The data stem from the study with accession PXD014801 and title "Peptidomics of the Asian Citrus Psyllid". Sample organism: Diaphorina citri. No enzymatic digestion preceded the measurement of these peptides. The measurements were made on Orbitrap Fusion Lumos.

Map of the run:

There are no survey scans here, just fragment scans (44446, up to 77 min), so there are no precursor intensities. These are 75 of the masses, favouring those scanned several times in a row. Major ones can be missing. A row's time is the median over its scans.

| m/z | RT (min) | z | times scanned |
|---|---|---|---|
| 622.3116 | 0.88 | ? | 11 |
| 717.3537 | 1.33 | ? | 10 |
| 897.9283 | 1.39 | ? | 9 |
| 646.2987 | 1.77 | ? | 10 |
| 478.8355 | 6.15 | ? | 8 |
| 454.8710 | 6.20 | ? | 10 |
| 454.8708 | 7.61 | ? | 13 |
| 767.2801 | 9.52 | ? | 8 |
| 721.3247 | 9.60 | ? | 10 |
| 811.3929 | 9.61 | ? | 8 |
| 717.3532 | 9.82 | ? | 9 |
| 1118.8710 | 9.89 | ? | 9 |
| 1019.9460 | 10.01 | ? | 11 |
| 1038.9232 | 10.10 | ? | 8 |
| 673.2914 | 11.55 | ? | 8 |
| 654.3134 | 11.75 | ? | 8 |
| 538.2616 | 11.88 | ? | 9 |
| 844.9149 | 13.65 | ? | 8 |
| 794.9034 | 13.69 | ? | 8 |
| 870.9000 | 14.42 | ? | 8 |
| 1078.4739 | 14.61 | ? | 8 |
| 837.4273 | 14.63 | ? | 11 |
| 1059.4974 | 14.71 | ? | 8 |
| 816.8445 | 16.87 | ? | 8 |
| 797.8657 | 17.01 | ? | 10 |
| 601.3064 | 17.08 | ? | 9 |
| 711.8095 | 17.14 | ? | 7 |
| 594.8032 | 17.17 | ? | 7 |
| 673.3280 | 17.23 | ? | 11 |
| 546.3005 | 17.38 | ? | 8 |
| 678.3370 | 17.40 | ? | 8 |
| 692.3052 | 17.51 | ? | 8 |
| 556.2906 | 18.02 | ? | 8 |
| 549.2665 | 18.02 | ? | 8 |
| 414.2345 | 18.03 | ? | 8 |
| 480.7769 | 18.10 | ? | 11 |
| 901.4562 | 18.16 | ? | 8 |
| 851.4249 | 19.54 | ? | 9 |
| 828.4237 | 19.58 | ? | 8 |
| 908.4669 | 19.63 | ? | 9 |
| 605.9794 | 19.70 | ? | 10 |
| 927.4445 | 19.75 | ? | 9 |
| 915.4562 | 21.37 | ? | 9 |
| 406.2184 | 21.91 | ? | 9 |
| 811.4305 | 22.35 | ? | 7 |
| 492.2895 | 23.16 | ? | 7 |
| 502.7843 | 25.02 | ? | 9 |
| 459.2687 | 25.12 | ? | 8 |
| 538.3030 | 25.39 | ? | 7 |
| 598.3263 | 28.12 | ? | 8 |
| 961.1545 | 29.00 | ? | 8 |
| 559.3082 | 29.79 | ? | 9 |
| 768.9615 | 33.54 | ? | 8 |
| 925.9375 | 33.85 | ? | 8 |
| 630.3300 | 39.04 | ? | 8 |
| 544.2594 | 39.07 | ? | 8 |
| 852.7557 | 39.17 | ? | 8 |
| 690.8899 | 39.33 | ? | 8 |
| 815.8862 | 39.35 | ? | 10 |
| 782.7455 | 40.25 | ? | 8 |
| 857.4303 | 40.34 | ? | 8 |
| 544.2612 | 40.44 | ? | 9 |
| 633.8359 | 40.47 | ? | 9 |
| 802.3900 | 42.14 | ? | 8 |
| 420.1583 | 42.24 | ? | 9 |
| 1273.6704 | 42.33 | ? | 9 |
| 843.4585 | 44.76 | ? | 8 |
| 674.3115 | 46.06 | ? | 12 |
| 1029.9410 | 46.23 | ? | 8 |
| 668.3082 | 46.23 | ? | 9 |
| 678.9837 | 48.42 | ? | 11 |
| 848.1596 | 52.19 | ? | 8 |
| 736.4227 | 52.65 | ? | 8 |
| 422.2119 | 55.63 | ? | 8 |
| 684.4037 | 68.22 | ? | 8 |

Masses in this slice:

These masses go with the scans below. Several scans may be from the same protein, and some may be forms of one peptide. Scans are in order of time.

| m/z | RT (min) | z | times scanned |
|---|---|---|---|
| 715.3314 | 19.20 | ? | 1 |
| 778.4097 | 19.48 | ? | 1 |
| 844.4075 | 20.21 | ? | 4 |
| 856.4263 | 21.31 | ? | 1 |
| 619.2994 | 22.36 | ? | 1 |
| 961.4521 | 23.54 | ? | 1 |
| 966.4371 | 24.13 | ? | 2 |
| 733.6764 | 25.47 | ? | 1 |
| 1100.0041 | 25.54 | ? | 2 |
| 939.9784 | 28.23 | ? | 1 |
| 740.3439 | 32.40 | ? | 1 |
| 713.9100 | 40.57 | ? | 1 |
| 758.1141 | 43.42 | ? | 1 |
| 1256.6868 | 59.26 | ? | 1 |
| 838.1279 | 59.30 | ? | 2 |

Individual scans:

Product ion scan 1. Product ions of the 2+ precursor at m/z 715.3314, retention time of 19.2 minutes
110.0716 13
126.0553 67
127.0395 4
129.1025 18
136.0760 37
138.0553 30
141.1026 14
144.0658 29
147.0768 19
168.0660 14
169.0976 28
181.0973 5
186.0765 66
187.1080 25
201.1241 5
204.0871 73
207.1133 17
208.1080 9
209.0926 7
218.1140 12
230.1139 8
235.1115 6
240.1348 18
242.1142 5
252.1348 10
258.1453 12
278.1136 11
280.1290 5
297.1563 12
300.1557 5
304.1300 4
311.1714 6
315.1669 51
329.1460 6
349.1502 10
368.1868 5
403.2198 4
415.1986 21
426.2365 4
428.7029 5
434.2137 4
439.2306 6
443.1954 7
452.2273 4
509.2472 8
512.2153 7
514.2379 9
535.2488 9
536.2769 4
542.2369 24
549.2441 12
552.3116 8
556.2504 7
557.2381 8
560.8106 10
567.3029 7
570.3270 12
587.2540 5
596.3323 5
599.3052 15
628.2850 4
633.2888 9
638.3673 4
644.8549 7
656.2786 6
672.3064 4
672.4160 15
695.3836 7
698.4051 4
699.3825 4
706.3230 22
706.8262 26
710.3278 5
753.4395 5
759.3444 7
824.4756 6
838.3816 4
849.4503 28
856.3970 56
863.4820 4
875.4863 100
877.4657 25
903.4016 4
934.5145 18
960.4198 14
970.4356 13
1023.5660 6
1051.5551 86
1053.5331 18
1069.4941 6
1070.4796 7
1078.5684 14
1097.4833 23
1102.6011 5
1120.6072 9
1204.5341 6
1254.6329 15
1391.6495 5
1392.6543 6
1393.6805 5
Interpretation: QPAYNPSYGHPAQ
ID confidence: firm
Not ruled out: -
Fragment ions: 147.0768 y1 +Q; 218.1140 y2 +A; 315.1669 y3 +P; 452.2273 y4 +H; 509.2472 y5 +G; 672.3064 y6 +Y; 759.3444 y7 +S; 856.3970 y8 +P; 428.7029 y8²⁺; 970.4356 y9 +N; 1204.5341 y11 +AY; 297.1563 b3 +QPA; 434.2137 y4-H2O; 838.3816 y8-H2O; 208.1080 b2-H2O; 209.0926 b2-NH3; 280.1290 b3-NH3; 443.1954 b4-NH3; 556.2504 b5-H2O; 557.2381 b5-NH3; 903.4016 b8-H2O; 960.4198 b9-H2O; 1097.4833 b10-H2O; 549.2441 b10-H2O²⁺; 633.2888 b12-H2O²⁺; 706.3230 precursor-H2O²⁺; 349.1502 int(AYN); 542.2369 int(PSYGH); 110.0716 immonium H; 136.0760 immonium Y; 706.8262 precursor-H2O²⁺ iso1

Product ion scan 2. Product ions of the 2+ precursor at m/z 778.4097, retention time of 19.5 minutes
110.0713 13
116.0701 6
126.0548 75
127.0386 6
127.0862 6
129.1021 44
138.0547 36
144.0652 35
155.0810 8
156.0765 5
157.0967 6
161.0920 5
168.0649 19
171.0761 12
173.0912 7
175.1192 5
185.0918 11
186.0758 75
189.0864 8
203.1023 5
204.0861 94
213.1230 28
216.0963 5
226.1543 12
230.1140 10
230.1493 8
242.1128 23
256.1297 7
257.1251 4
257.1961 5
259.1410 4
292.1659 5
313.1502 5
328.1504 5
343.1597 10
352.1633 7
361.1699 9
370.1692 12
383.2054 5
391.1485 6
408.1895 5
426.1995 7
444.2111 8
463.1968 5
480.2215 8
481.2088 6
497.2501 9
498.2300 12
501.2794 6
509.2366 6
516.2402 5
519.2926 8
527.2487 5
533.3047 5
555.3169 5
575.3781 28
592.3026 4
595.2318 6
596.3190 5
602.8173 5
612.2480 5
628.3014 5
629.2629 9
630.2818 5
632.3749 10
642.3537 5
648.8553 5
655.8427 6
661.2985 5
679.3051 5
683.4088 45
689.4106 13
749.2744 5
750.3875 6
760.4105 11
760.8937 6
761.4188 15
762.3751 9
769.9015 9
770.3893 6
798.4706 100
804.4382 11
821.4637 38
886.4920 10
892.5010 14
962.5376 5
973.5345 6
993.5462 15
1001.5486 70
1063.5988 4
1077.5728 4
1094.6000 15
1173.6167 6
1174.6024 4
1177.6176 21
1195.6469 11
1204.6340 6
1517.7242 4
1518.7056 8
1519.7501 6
Interpretation: STATTTTAPKVNHLN
ID confidence: firm
Not ruled out: -
Fragment ions: 383.2054 y3 +HLN; 497.2501 y4 +N; 596.3190 y5 +V; 821.4637 y7 +PK; 892.5010 y8 +A; 993.5462 y9 +T; 1094.6000 y10 +T; 1195.6469 y11 +T; 648.8553 y12²⁺ +T; 189.0864 b2 +ST; 361.1699 b4 +AT; 1173.6167 b12; 655.8427 b13²⁺ +H; 480.2215 y4-NH3; 804.4382 y7-NH3; 1077.5728 y10-NH3; 1177.6176 y11-H2O; 171.0761 b2-H2O; 242.1128 b3-H2O; 343.1597 b4-H2O; 444.2111 b5-H2O; 161.0920 a2; 769.9015 precursor-NH3²⁺; 689.4106 int(PKVNHL); 110.0713 immonium H

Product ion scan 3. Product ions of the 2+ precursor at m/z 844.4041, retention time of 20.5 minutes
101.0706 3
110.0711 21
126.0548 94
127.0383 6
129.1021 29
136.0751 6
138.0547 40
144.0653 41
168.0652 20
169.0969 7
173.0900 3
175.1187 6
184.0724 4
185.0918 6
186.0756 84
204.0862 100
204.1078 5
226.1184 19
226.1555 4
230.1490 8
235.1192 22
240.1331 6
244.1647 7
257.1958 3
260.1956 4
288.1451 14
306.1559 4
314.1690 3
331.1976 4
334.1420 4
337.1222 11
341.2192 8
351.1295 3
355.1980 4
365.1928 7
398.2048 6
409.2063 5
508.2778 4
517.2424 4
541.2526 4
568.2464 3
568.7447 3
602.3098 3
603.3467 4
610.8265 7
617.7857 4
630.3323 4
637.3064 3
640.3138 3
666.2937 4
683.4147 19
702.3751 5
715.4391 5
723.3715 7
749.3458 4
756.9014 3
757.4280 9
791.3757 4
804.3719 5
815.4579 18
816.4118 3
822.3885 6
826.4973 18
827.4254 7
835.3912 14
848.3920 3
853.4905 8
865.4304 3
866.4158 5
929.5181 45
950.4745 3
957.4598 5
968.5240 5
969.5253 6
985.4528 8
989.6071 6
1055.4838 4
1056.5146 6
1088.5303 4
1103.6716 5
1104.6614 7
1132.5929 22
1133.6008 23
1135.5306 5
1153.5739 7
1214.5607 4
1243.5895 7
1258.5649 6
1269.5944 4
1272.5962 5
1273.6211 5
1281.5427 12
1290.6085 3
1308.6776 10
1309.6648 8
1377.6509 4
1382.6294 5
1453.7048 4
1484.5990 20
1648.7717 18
Interpretation: HPAPAYGQPAYHPQPG
ID confidence: good
Not ruled out: -
Fragment ions: 173.0900 y2 +PG; 398.2048 y4 +PQ; 866.4158 y8; 1214.5607 y11 +YGQ; 1382.6294 y13 +PA; 1453.7048 y14 +A; 235.1192 b2 +HP; 306.1559 b3 +A; 637.3064 b6 +PAY; 822.3885 b8 +GQ; 1290.6085 b12; 288.1451 b3-H2O; 804.3719 b8-H2O; 1135.5306 b11-H2O; 1272.5962 b12-H2O; 749.3458 b14-H2O²⁺; 835.3912 precursor-H2O²⁺; 101.0706 immonium Q; 110.0711 immonium H; 136.0751 immonium Y

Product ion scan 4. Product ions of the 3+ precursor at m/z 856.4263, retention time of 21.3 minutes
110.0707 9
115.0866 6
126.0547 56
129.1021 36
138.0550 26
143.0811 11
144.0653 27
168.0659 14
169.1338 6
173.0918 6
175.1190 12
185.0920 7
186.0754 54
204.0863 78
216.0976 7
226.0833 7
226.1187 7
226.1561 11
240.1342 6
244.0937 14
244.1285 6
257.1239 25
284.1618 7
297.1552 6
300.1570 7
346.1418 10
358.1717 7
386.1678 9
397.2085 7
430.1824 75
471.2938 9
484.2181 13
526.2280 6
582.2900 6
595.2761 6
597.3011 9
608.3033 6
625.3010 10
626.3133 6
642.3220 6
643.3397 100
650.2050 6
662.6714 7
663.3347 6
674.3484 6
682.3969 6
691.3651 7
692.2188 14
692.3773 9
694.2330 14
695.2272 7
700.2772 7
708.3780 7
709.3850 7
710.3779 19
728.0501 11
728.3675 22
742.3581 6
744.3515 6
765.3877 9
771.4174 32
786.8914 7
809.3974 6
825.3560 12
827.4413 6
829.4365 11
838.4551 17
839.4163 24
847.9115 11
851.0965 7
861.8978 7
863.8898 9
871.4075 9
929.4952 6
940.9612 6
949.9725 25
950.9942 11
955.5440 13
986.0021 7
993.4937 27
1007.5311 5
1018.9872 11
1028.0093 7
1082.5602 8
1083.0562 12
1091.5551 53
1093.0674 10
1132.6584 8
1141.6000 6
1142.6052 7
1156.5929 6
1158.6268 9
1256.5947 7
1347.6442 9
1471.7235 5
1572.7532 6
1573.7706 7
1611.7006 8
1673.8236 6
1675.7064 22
Interpretation: AANEPVSPTKTTNDSETIRASSYK
ID confidence: good
Not ruled out: -
Fragment ions: 397.2085 y3 +SYK; 1141.6000 y10; 1256.5947 y11 +D; 1471.7235 y13 +TN; 1572.7532 y14 +T; 786.8914 y14²⁺; 949.9725 y17²⁺ +PTK; 993.4937 y18²⁺ +S; 1091.5551 y20²⁺ +PV; 143.0811 b2 +AA; 257.1239 b3 +N; 386.1678 b4 +E; 582.2900 b6 +PV; 129.1021 y1-H2O; 940.9612 y17-H2O²⁺; 1082.5602 y20-H2O²⁺; 1083.0562 y20-NH3²⁺; 863.8898 b17-NH3²⁺; 115.0866 a2; 358.1717 a4; 1142.6052 y10 iso1

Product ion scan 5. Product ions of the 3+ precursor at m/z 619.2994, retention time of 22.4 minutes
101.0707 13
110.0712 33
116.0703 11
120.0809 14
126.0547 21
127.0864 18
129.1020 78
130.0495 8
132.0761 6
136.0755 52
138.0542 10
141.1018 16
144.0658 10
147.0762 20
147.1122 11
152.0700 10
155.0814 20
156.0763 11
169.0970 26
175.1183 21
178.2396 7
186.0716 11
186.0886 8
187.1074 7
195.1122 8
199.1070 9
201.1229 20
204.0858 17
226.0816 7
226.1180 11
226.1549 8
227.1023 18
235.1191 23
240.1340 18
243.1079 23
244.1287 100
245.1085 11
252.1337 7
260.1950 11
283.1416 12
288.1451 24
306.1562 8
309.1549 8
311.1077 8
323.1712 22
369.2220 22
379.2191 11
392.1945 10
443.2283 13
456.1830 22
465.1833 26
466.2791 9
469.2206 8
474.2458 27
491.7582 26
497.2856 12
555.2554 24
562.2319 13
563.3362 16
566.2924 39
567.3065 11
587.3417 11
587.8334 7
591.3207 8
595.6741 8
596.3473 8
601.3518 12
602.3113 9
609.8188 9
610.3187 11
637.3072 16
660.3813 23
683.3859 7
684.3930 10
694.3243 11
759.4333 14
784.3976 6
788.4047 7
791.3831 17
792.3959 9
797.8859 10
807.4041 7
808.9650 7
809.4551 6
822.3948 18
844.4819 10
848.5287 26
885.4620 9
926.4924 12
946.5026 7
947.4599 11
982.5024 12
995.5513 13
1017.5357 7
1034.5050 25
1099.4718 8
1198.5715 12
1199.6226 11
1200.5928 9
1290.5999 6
Interpretation: HPAPAYGQPAYHPPQPQ
ID confidence: firm
Not ruled out: -
Fragment ions: 147.0762 y1 +Q; 244.1287 y2 +P; 566.2924 y5 +PPQ; 1034.5050 y9; 235.1191 b2 +HP; 306.1562 b3 +A; 474.2458 b5 +PA; 637.3072 b6 +Y; 694.3243 b7 +G; 822.3948 b8 +Q; 1290.5999 b12; 130.0495 y1-NH3; 226.1180 y2-H2O; 227.1023 y2-NH3; 288.1451 b3-H2O; 797.8859 b15-H2O²⁺; 240.1340 int(APA); 283.1416 int(GQP); 323.1712 int(PPQ); 469.2206 int(PAYH); 101.0707 immonium Q; 110.0712 immonium H; 136.0755 immonium Y

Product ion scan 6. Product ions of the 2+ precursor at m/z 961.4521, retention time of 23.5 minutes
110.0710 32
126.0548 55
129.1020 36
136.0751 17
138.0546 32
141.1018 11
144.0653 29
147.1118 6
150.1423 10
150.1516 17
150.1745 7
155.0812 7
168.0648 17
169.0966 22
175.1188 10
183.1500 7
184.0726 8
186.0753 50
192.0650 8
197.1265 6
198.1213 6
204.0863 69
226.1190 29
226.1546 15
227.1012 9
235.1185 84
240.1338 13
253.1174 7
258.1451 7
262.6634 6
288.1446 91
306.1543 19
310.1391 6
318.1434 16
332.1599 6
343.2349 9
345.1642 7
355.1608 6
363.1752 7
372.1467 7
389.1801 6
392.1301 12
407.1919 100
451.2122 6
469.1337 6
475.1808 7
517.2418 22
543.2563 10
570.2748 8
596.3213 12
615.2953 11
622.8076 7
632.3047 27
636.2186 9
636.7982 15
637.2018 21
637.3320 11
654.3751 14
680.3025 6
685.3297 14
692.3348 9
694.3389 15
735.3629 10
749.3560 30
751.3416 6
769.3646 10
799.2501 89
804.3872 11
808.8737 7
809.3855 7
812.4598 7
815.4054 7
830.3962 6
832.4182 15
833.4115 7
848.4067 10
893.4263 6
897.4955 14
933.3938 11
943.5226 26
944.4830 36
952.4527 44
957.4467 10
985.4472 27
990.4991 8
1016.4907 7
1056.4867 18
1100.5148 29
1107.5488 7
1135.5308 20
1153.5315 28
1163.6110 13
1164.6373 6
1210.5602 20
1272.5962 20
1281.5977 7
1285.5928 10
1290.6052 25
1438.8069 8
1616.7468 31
Relative to scan 3, the neutral mass is about 234.10 Da heavier. The peaks in common include scan 3's b2, b3 and b12. Shifted by that mass: scan 3's y2 to 407.1919 (y4 here), y4 to 632.3047 (y6 here), y8 to 1100.5148 (y10 here), y13 to 1616.7468 (y15 here).
Interpretation: HPAPAYGQPAYHPQPGYA
ID confidence: firm
Not ruled out: -
Fragment ions: 253.1174 y2 +YA; 310.1391 y3 +G; 407.1919 y4 +P; 632.3047 y6 +PQ; 769.3646 y7 +H; 1100.5148 y10 +PAY; 1285.5928 y12 +GQ; 1616.7468 y15 +PAY; 808.8737 y15²⁺; 235.1185 b2 +HP; 306.1543 b3 +A; 694.3389 b7; 1153.5315 b11; 1290.6052 b12 +H; 389.1801 y4-H2O; 288.1446 b3-H2O; 804.3872 b8-H2O; 451.2122 b9-H2O²⁺; 1135.5308 b11-H2O; 1272.5962 b12-H2O; 636.7982 b12-H2O²⁺; 685.3297 b13-H2O²⁺; 749.3560 b14-H2O²⁺; 952.4527 precursor-H2O²⁺; 240.1338 int(APA); 318.1434 int(PGY); 332.1599 int(PAY); 363.1752 int(HPQ); 517.2418 int(PAYGQ); 543.2563 int(PQPGY); 110.0710 immonium H; 136.0751 immonium Y

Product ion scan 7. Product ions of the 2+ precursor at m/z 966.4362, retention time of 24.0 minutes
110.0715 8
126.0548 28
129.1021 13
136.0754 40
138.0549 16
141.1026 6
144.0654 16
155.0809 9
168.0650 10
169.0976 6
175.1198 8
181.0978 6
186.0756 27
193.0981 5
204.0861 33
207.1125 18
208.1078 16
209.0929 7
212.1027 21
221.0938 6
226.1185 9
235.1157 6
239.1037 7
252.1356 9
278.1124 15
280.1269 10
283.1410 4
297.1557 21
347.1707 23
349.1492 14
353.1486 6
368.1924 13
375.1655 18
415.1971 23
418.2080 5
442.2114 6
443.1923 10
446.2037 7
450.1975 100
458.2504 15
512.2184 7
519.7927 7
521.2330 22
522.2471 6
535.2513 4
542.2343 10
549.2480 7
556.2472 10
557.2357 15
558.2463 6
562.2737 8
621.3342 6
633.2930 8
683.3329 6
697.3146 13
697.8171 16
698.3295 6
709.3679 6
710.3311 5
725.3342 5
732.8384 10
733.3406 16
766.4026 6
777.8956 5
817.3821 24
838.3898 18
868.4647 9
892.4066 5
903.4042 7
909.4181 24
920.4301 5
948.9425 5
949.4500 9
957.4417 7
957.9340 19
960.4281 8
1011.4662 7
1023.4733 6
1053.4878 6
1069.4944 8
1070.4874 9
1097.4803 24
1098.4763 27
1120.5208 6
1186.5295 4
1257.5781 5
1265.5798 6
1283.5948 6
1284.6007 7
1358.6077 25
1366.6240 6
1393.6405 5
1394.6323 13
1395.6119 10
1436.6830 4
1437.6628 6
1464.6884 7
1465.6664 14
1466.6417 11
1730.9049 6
Relative to scan 1, the neutral mass is about 502.21 Da heavier. Recurring here: scan 1's b3. Moved by the same mass: that scan's y3 to 817.3821 (y9 here), y5 to 1011.4662 (y11 here), y8 to 1358.6077 (y14 here).
Interpretation: QPAYNPSYGHPAQAPGGYG
ID confidence: firm
Not ruled out: -
Fragment ions: 239.1037 y2 +YG; 353.1486 y4 +GG; 450.1975 y5 +P; 521.2330 y6 +A; 817.3821 y9 +PAQ; 1011.4662 y11 +GH; 1358.6077 y14 +PSY; 226.1185 b2 +QP; 297.1557 b3 +A; 558.2463 b10²⁺; 1283.5948 b12 +PA; 221.0938 y2-H2O; 278.1124 y3-H2O; 208.1078 b2-H2O; 209.0929 b2-NH3; 280.1269 b3-NH3; 442.2114 b4-H2O; 443.1923 b4-NH3; 556.2472 b5-H2O; 557.2357 b5-NH3; 903.4042 b8-H2O; 960.4281 b9-H2O; 1097.4803 b10-H2O; 1098.4763 b10-NH3; 549.2480 b10-H2O²⁺; 1265.5798 b12-H2O; 633.2930 b12-H2O²⁺; 1393.6405 b13-H2O; 1394.6323 b13-NH3; 697.3146 b13-H2O²⁺; 697.8171 b13-NH3²⁺; 1464.6884 b14-H2O; 1465.6664 b14-NH3; 732.8384 b14-H2O²⁺; 733.3406 b14-NH3²⁺; 838.3898 b17-H2O²⁺; 957.4417 precursor-H2O²⁺; 957.9340 precursor-NH3²⁺; 141.1026 int(PA-CO); 155.0809 int(PG); 169.0976 int(PA); 212.1027 int(NP); 283.1410 int(APGG); 349.1492 int(AYN); 368.1924 int(PAQA); 375.1655 int(YNP); 446.2037 int(PAYN); 542.2343 int(PSYGH); 110.0715 immonium H; 136.0754 immonium Y; 1284.6007 b12 iso1

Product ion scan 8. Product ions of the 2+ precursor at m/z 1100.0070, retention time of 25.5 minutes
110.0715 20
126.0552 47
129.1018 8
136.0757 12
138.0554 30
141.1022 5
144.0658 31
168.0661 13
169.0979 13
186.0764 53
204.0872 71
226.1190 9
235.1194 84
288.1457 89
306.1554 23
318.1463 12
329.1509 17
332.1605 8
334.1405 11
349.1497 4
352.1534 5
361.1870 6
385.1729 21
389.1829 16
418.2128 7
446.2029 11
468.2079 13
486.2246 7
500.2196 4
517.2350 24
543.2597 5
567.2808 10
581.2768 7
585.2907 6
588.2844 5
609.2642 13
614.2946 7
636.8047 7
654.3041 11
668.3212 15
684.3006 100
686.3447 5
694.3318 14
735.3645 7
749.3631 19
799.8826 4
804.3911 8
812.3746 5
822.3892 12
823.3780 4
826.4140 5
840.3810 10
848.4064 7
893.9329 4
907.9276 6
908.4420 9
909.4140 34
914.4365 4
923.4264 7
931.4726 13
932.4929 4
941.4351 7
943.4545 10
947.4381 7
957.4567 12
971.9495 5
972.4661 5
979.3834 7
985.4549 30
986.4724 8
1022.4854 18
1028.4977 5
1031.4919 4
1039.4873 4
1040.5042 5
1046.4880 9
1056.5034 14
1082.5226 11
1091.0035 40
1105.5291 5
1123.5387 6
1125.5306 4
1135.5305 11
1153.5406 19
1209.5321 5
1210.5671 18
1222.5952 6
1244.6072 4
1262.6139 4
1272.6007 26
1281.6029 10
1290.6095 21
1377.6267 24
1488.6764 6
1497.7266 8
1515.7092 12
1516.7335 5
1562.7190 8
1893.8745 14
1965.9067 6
Against scan 6, the neutral mass is about 277.11 Da heavier. Shared peaks include that scan's b2, b3, b7, b11 and b12. Shifted by that mass: that scan's y4 to 684.3006 (y7 here), y6 to 909.4140 (y9 here), y7 to 1046.4880 (y10 here), y10 to 1377.6267 (y13 here), y12 to 1562.7190 (y15 here).
Interpretation: HPAPAYGQPAYHPQPGYAGYG
ID confidence: firm
Not ruled out: -
Fragment ions: 684.3006 y7; 909.4140 y9 +PQ; 1046.4880 y10 +H; 1209.5321 y11 +Y; 1377.6267 y13 +PA; 1562.7190 y15 +GQ; 1893.8745 y18 +PAY; 947.4381 y18²⁺; 1031.4919 y20²⁺ +PA; 235.1194 b2 +HP; 306.1554 b3 +A; 694.3318 b7; 822.3892 b8 +Q; 1153.5406 b11 +PAY; 1290.6095 b12 +H; 1515.7092 b14 +PQ; 349.1497 y4-H2O; 1488.6764 y14-NH3; 288.1457 b3-H2O; 804.3911 b8-H2O; 972.4661 b10-H2O; 1135.5305 b11-H2O; 1272.6007 b12-H2O; 636.8047 b12-H2O²⁺; 1497.7266 b14-H2O; 749.3631 b14-H2O²⁺; 907.9276 b17-H2O²⁺; 943.4545 b18-H2O²⁺; 971.9495 b19-H2O²⁺; 1262.6139 a12; 1091.0035 precursor-H2O²⁺; 141.1022 int(PA-CO); 169.0979 int(PA); 226.1190 int(QP); 318.1463 int(PGY); 332.1605 int(PAY); 389.1829 int(PAYG); 446.2029 int(YGQP); 543.2597 int(PQPGY); 609.2642 int(PGYAGY); 614.2946 int(PAYGQP); 110.0715 immonium H; 136.0757 immonium Y

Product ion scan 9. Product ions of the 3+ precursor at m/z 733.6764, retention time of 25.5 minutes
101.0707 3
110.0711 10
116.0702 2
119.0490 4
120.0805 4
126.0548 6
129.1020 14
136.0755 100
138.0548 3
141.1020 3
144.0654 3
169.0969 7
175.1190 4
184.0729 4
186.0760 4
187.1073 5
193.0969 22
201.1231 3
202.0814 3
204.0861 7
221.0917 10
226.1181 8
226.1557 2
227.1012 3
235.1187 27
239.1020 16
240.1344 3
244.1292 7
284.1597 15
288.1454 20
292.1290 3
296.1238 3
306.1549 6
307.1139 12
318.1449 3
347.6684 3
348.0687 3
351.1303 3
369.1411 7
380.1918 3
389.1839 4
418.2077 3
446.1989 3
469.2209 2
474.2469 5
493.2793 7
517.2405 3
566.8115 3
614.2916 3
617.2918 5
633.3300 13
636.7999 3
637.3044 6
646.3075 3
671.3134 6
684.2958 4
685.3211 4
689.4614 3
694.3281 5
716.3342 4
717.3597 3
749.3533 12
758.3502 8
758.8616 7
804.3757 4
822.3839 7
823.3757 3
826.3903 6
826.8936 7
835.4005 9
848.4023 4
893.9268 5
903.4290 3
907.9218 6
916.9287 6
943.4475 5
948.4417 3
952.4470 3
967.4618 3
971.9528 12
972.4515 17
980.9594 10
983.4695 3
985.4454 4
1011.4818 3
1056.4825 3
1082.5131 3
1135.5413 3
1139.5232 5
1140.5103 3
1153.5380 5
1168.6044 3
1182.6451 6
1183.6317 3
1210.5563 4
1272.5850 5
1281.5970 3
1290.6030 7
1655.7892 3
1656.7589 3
Same neutral mass as scan 8, in a different charge state and at about the same time. The peaks in common include scan 8's b2, b3, b7, b8, b11, b12 and y7.
Interpretation: HPAPAYGQPAYHPQPGYAGYG
ID confidence: firm
Not ruled out: -
Fragment ions: 239.1020 y2 +YG; 296.1238 y3 +G; 684.2958 y7; 235.1187 b2 +HP; 306.1549 b3 +A; 474.2469 b5 +PA; 637.3044 b6 +Y; 694.3281 b7 +G; 347.6684 b7²⁺; 822.3839 b8 +Q; 1153.5380 b11 +PAY; 1290.6030 b12 +H; 758.3502 b14²⁺ +PQ; 835.4005 b16²⁺ +PG; 916.9287 b17²⁺ +Y; 952.4470 b18²⁺ +A; 980.9594 b19²⁺ +G; 221.0917 y2-H2O; 288.1454 b3-H2O; 804.3757 b8-H2O; 1135.5413 b11-H2O; 1272.5850 b12-H2O; 636.7999 b12-H2O²⁺; 685.3211 b13-H2O²⁺; 749.3533 b14-H2O²⁺; 826.3903 b16-H2O²⁺; 826.8936 b16-NH3²⁺; 907.9218 b17-H2O²⁺; 943.4475 b18-H2O²⁺; 971.9528 b19-H2O²⁺; 141.1020 int(PA-CO); 169.0969 int(PA); 226.1181 int(QP); 240.1344 int(APA); 292.1290 int(AYG); 318.1449 int(PGY); 380.1918 int(PQPG); 389.1839 int(PAYG); 469.2209 int(PAYH); 517.2405 int(PAYGQ); 614.2916 int(PAYGQP); 101.0707 immonium Q; 110.0711 immonium H; 136.0755 immonium Y; 972.4515 b19-H2O²⁺ iso1

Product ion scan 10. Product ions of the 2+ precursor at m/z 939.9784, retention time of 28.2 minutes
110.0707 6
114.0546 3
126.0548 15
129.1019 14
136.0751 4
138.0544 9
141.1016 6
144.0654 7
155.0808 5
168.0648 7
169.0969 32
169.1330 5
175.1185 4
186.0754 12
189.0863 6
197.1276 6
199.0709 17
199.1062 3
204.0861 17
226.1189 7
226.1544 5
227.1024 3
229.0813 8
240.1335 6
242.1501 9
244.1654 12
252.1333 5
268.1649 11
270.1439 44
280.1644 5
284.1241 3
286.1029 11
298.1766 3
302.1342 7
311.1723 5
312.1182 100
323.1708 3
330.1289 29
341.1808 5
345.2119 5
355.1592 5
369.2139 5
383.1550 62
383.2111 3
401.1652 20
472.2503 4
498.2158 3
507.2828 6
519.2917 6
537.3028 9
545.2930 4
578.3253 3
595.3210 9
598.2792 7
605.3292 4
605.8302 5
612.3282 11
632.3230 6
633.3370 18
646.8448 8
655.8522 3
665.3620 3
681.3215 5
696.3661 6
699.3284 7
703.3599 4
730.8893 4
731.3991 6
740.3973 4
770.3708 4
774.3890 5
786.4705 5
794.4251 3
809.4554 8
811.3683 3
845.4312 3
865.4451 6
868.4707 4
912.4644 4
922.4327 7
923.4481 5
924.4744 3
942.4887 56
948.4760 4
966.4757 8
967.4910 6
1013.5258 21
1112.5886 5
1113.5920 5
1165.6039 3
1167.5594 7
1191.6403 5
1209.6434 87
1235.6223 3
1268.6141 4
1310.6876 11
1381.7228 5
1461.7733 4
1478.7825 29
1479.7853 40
Interpretation: (+42.01)-ADTAPATPVAPAAASAETPK
ID confidence: firm
Not ruled out: -
Fragment ions: 244.1654 y2 +PK; 345.2119 y3 +T; 545.2930 y5 +AE; 632.3230 y6 +S; 703.3599 y7 +A; 774.3890 y8 +A; 845.4312 y9 +A; 942.4887 y10 +P; 1013.5258 y11 +A; 1112.5886 y12 +V; 1209.6434 y13 +P; 605.3292 y13²⁺; 1310.6876 y14 +T; 655.8522 y14²⁺; 1381.7228 y15 +A; 1478.7825 y16 +P; 114.0546 b1 +(+42.01)-A; 229.0813 b2 +D; 330.1289 b3 +T; 401.1652 b4 +A; 498.2158 b5 +P; 129.1019 y1-H2O; 226.1544 y2-H2O; 924.4744 y10-H2O; 1191.6403 y13-H2O; 646.8448 y14-H2O²⁺; 1461.7733 y16-NH3; 730.8893 y16-H2O²⁺; 312.1182 b3-H2O; 383.1550 b4-H2O; 302.1342 a3; 141.1016 int(AP-CO); 169.0969 int(AP); 169.1330 int(PV-CO); 197.1276 int(PV); 199.1062 int(TP); 240.1335 int(APA); 252.1333 int(TAP-H2O); 268.1649 int(PVA); 270.1439 int(TAP); 280.1644 int(TPV-H2O); 298.1766 int(TPV); 311.1723 int(APAA); 341.1808 int(TAPA); 369.2139 int(ATPV); 537.3028 int(PATPVA); 605.8302 y13²⁺ iso1; 1113.5920 y12 iso1; 1479.7853 y16 iso1

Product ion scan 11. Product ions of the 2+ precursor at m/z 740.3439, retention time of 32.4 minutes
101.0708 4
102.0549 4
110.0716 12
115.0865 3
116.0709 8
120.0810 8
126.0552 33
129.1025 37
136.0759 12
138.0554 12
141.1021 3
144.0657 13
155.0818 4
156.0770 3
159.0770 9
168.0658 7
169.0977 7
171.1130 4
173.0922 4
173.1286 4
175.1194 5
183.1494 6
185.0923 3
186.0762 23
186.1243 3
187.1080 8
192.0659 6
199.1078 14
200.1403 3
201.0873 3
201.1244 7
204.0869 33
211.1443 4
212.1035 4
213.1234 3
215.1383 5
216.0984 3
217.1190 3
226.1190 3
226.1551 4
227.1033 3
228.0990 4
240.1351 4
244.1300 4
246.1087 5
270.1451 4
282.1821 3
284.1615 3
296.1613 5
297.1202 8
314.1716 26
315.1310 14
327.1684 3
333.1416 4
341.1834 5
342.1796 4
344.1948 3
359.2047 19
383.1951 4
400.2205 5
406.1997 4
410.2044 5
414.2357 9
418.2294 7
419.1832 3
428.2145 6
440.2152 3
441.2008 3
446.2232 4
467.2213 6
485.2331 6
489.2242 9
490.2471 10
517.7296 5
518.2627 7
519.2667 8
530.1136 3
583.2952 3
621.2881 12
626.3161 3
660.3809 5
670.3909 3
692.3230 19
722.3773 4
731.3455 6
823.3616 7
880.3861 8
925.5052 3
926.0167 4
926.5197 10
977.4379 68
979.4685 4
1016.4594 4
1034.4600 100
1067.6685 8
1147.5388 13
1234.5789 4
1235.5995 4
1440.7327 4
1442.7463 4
Interpretation: TGSSLGPGMAMMPSR
ID confidence: firm
Not ruled out: -
Fragment ions: 175.1194 y1 +R; 359.2047 y3 +PS; 490.2471 y4 +M; 621.2881 y5 +M; 692.3230 y6 +A; 823.3616 y7 +M; 880.3861 y8 +G; 977.4379 y9 +P; 489.2242 y9²⁺; 1034.4600 y10 +G; 517.7296 y10²⁺; 1147.5388 y11 +L; 1234.5789 y12 +S; 159.0770 b2 +TG; 246.1087 b3 +S; 333.1416 b4 +S; 446.2232 b5 +L; 342.1796 y3-NH3; 1016.4594 y10-H2O; 228.0990 b3-H2O; 315.1310 b4-H2O; 428.2145 b5-H2O; 485.2331 b6-H2O; 418.2294 a5; 212.1035 int(GPG)

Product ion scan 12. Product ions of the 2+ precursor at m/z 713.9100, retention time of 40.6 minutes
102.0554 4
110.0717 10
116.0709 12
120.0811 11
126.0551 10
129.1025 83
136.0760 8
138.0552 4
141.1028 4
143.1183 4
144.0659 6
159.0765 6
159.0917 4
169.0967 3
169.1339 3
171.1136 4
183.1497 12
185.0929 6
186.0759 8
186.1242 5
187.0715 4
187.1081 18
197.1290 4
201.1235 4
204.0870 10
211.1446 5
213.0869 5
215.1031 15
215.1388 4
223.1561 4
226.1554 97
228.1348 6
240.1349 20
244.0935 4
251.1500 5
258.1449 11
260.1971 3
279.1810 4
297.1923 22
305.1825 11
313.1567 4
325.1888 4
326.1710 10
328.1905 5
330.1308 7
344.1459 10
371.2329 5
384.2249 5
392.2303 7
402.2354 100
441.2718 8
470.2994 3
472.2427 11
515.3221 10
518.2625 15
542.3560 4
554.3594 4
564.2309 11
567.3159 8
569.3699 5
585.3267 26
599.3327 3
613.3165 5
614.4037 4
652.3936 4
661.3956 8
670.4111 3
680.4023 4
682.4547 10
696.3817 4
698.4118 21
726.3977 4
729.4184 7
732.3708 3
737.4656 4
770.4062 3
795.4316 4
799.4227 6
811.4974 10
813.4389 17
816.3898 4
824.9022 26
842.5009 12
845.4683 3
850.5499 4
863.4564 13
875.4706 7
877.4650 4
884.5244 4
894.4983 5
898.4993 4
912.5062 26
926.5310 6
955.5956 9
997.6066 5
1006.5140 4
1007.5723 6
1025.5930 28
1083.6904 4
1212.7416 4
Interpretation: DVEKILDVIPKAS
ID confidence: firm
Not ruled out: -
Fragment ions: 305.1825 y3 +KAS; 402.2354 y4 +P; 515.3221 y5 +I; 729.4184 y7 +DV; 842.5009 y8 +L; 955.5956 y9 +I; 1083.6904 y10 +K; 1212.7416 y11 +E; 215.1031 b2 +DV; 344.1459 b3 +E; 472.2427 b4 +K; 585.3267 b5 +I; 698.4118 b6 +L; 813.4389 b7 +D; 912.5062 b8 +V; 1025.5930 b9 +I; 661.3956 b12²⁺ +PKA; 159.0765 y2-H2O; 384.2249 y4-H2O; 567.3159 b5-H2O; 680.4023 b6-H2O; 795.4316 b7-H2O; 894.4983 b8-H2O; 1007.5723 b9-H2O; 652.3936 b12-H2O²⁺; 187.1081 a2; 297.1923 int(PKA); 328.1905 int(LDV); 371.2329 int(EKI); 441.2718 int(ILDV); 470.2994 int(VEKI); 102.0554 immonium E

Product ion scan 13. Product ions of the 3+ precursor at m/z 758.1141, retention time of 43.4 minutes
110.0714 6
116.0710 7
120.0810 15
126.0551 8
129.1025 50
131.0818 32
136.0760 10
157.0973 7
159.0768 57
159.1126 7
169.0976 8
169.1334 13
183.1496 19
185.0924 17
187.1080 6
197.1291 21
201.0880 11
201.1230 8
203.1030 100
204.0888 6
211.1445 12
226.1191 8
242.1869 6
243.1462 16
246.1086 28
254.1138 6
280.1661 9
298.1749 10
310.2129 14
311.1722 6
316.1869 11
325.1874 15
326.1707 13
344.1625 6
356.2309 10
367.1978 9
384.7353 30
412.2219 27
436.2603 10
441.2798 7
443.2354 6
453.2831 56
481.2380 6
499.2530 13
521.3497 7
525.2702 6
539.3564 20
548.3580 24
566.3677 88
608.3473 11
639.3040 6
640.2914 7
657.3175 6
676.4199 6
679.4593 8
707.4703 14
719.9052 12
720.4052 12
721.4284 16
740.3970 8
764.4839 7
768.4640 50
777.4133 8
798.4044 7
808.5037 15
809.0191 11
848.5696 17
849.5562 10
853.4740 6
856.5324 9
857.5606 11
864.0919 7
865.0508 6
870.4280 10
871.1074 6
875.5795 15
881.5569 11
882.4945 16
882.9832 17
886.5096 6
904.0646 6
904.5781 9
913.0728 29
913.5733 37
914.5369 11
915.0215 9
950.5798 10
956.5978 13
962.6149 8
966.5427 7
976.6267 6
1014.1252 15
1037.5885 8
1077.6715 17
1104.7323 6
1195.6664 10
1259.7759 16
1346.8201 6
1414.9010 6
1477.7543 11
Interpretation: SASPSLNPVIKTPVIPLNKLPS
ID confidence: good
Not ruled out: -
Fragment ions: 203.1030 y2 +PS; 316.1869 y3 +L; 768.4640 y7; 384.7353 y7²⁺; 881.5569 y8 +I; 441.2798 y8²⁺; 1077.6715 y10 +PV; 808.5037 y15²⁺; 1014.1252 y19²⁺; 676.4199 y19³⁺; 159.0768 b2 +SA; 246.1086 b3 +S; 657.3175 b7; 966.5427 b10 +PVI; 1195.6664 b12 +KT; 915.0215 b18²⁺; 185.0924 y2-H2O; 298.1749 y3-H2O; 962.6149 y9-H2O; 856.5324 y16-H2O²⁺; 913.0728 y17-H2O²⁺; 913.5733 y17-NH3²⁺; 956.5978 y18-H2O²⁺; 525.2702 b6-H2O; 639.3040 b7-H2O; 640.2914 b7-NH3; 131.0818 a2; 310.2129 int(PVI); 311.1722 int(NPV); 325.1874 int(LNP); 356.2309 int(LNK); 412.2219 int(PSLN); 453.2831 int(PLNK); 539.3564 int(PVIKT); 566.3677 int(PLNKL)

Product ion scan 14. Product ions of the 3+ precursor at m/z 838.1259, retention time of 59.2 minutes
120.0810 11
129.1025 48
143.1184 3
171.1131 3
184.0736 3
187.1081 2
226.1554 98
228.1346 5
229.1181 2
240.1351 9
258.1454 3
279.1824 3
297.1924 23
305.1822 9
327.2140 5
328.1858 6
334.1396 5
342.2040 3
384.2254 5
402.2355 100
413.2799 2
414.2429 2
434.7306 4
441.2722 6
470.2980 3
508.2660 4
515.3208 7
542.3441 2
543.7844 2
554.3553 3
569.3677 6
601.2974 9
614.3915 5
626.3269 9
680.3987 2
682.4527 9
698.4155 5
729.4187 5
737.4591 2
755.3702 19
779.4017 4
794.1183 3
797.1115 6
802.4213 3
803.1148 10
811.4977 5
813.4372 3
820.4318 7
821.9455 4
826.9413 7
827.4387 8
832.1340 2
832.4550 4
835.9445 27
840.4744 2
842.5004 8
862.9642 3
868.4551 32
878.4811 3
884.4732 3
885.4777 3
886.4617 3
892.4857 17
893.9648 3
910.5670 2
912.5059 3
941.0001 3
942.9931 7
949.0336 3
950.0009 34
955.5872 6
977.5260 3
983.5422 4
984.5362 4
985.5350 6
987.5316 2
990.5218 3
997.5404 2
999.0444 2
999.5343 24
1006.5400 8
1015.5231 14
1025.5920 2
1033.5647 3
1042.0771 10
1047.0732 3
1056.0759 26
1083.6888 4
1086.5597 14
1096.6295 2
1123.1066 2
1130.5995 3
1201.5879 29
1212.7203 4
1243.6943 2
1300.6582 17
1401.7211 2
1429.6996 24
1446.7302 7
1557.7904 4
Relative to scan 12, the neutral mass is about 1085.55 Da heavier. The peaks in common include that scan's y3, y4, y5, y7, y8, y9, y10 and y11. Moved by the same mass: scan 12's b2 to 1300.6582 (b12 here), b3 to 1429.6996 (b13 here), b4 to 1557.7904 (b14 here).
Interpretation: AVRSPDEIFADVEKILDVIPKAS
ID confidence: firm
Not ruled out: -
Fragment ions: 305.1822 y3 +KAS; 402.2355 y4 +P; 515.3208 y5 +I; 614.3915 y6 +V; 729.4187 y7 +D; 842.5004 y8 +L; 955.5872 y9 +I; 1083.6888 y10 +K; 542.3441 y10²⁺; 1212.7203 y11 +E; 171.1131 b2 +AV; 327.2140 b3 +R; 414.2429 b4 +S; 626.3269 b6 +PD; 755.3702 b7 +E; 868.4551 b8 +I; 434.7306 b8²⁺; 1015.5231 b9 +F; 508.2660 b9²⁺; 1086.5597 b10 +A; 543.7844 b10²⁺; 1201.5879 b11 +D; 601.2974 b11²⁺; 1300.6582 b12 +V; 1429.6996 b13 +E; 1557.7904 b14 +K; 779.4017 b14²⁺; 835.9445 b15²⁺ +I; 892.4857 b16²⁺ +L; 950.0009 b17²⁺ +D; 999.5343 b18²⁺ +V; 1056.0759 b19²⁺ +I; 384.2254 y4-H2O; 826.9413 b15-H2O²⁺; 941.0001 b17-H2O²⁺; 990.5218 b18-H2O²⁺; 1047.0732 b19-H2O²⁺; 143.1184 a2; 987.5316 a9; 832.4550 precursor-NH3³⁺; 226.1554 int(PK); 229.1181 int(VE); 240.1351 int(EK-H2O); 258.1454 int(EK); 297.1924 int(PKA); 328.1858 int(LDV); 334.1396 int(FAD); 342.2040 int(ILD); 441.2722 int(ILDV); 470.2980 int(VEKI); 120.0810 immonium F; 827.4387 b15-H2O²⁺ iso1

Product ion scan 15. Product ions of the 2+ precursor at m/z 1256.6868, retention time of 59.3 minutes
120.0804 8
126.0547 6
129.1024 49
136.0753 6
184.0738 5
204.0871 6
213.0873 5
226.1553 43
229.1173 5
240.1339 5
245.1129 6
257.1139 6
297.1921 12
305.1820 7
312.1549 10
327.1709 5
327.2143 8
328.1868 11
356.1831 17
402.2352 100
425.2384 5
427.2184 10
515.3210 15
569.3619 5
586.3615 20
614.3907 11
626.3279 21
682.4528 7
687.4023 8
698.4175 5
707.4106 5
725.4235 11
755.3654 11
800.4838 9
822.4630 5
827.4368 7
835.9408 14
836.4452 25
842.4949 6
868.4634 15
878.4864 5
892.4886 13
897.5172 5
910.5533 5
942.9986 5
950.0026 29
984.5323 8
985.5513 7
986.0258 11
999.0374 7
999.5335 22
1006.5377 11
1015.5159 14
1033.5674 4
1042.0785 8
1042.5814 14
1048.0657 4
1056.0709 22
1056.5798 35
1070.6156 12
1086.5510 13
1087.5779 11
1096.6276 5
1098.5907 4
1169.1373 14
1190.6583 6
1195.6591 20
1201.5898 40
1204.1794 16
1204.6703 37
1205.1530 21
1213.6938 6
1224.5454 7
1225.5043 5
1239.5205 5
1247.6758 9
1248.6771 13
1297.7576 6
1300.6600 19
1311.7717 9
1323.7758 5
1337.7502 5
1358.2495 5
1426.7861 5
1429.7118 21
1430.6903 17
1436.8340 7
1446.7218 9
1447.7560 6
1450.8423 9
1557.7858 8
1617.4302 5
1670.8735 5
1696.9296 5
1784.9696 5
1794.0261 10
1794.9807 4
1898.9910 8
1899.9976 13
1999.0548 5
Same neutral mass as scan 14, in a different charge state and at about the same time. The peaks in common include that scan's b17²⁺, b18²⁺, b19²⁺, y3, y4, y5, y6 and y8.
Interpretation: AVRSPDEIFADVEKILDVIPKAS
ID confidence: firm
Not ruled out: -
Fragment ions: 305.1820 y3 +KAS; 402.2352 y4 +P; 515.3210 y5 +I; 614.3907 y6 +V; 842.4949 y8 +LD; 1311.7717 y12; 327.2143 b3 +AVR; 626.3279 b6 +SPD; 755.3654 b7 +E; 868.4634 b8 +I; 1015.5159 b9 +F; 1086.5510 b10 +A; 1201.5898 b11 +D; 1300.6600 b12 +V; 1429.7118 b13 +E; 1557.7858 b14 +K; 1670.8735 b15 +I; 835.9408 b15²⁺; 892.4886 b16²⁺ +L; 1898.9910 b17 +D; 950.0026 b17²⁺; 999.5335 b18²⁺ +V; 1056.0709 b19²⁺ +I; 1204.1794 b22²⁺ +PKA; 827.4368 b15-NH3²⁺; 1195.6591 b22-NH3²⁺; 1247.6758 precursor-H2O²⁺; 213.0873 int(PD); 226.1553 int(PK); 229.1173 int(VE); 297.1921 int(PKA); 328.1868 int(LDV); 425.2384 int(DVIP); 120.0804 immonium F; 836.4452 b15²⁺ iso1; 1056.5798 b19²⁺ iso1; 1899.9976 b17 iso1

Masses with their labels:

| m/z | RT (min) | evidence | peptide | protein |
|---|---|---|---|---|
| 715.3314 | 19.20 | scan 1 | QPAYNPSYGHPAQ | Uncharacterized protein DDB_G0283357-like (A0A1S3CXR9) |
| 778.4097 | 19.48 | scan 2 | STATTTTAPKVNHLN | Bromodomain-containing protein 3-like isoform X1 (A0A1S4E749) |
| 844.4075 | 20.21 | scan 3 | HPAPAYGQPAYHPQPG | Uncharacterized protein DDB_G0283357-like (A0A1S3CXR9) |
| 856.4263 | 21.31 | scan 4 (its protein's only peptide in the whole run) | AANEPVSPTKTTNDSETIRASSYK | Maternal protein tudor-like (A0A3Q0JAH0) (rests on one peptide) |
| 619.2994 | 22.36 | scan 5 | HPAPAYGQPAYHPPQPQ | Uncharacterized protein DDB_G0283357-like (A0A1S3CXR9) |
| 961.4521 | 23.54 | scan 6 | HPAPAYGQPAYHPQPGYA | Uncharacterized protein DDB_G0283357-like (A0A1S3CXR9) |
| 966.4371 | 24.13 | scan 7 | QPAYNPSYGHPAQAPGGYG | Uncharacterized protein DDB_G0283357-like (A0A1S3CXR9) |
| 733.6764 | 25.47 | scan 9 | HPAPAYGQPAYHPQPGYAGYG | Uncharacterized protein DDB_G0283357-like (A0A1S3CXR9) |
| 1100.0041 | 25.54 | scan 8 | HPAPAYGQPAYHPQPGYAGYG | Uncharacterized protein DDB_G0283357-like (A0A1S3CXR9) |
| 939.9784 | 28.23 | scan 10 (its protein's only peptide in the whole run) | (+42.01)-ADTAPATPVAPAAASAETPK | Histone H1-like (A0A1S3DH05) (rests on one peptide) |
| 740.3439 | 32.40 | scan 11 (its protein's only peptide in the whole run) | TGSSLGPGMAMMPSR | Mitochondrial import receptor subunit TOM22 homolog (A0A1S3DCP7) (rests on one peptide) |
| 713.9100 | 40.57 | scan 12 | DVEKILDVIPKAS | Adenylate kinase isoenzyme 1-like (A0A1S3DKY6) |
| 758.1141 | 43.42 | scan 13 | SASPSLNPVIKTPVIPLNKLPS | Bromodomain-containing protein 3-like isoform X1 (A0A1S4E749) |
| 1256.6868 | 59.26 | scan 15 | AVRSPDEIFADVEKILDVIPKAS | Adenylate kinase isoenzyme 1-like (A0A1S3DKY6) |
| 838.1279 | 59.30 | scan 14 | AVRSPDEIFADVEKILDVIPKAS | Adenylate kinase isoenzyme 1-like (A0A1S3DKY6) |

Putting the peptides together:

- Scans 1, 3, 5, 6, 7, 8 and 9: 6 peptides of Uncharacterized protein DDB_G0283357-like (LOC103507263, A0A1S3CXR9). These scans cover residues 124-180 of its 306 residues.
- Scans 2 and 13: 2 peptides of Bromodomain-containing protein 3-like isoform X1 (LOC103505688, A0A1S4E749). These scans cover residues 320-341 and 357-371 of its 851 residues.
- Scans 12, 14 and 15: 2 peptides of Adenylate kinase isoenzyme 1-like (LOC103520645, A0A1S3DKY6). These scans cover residues 101-123 of its 123 residues.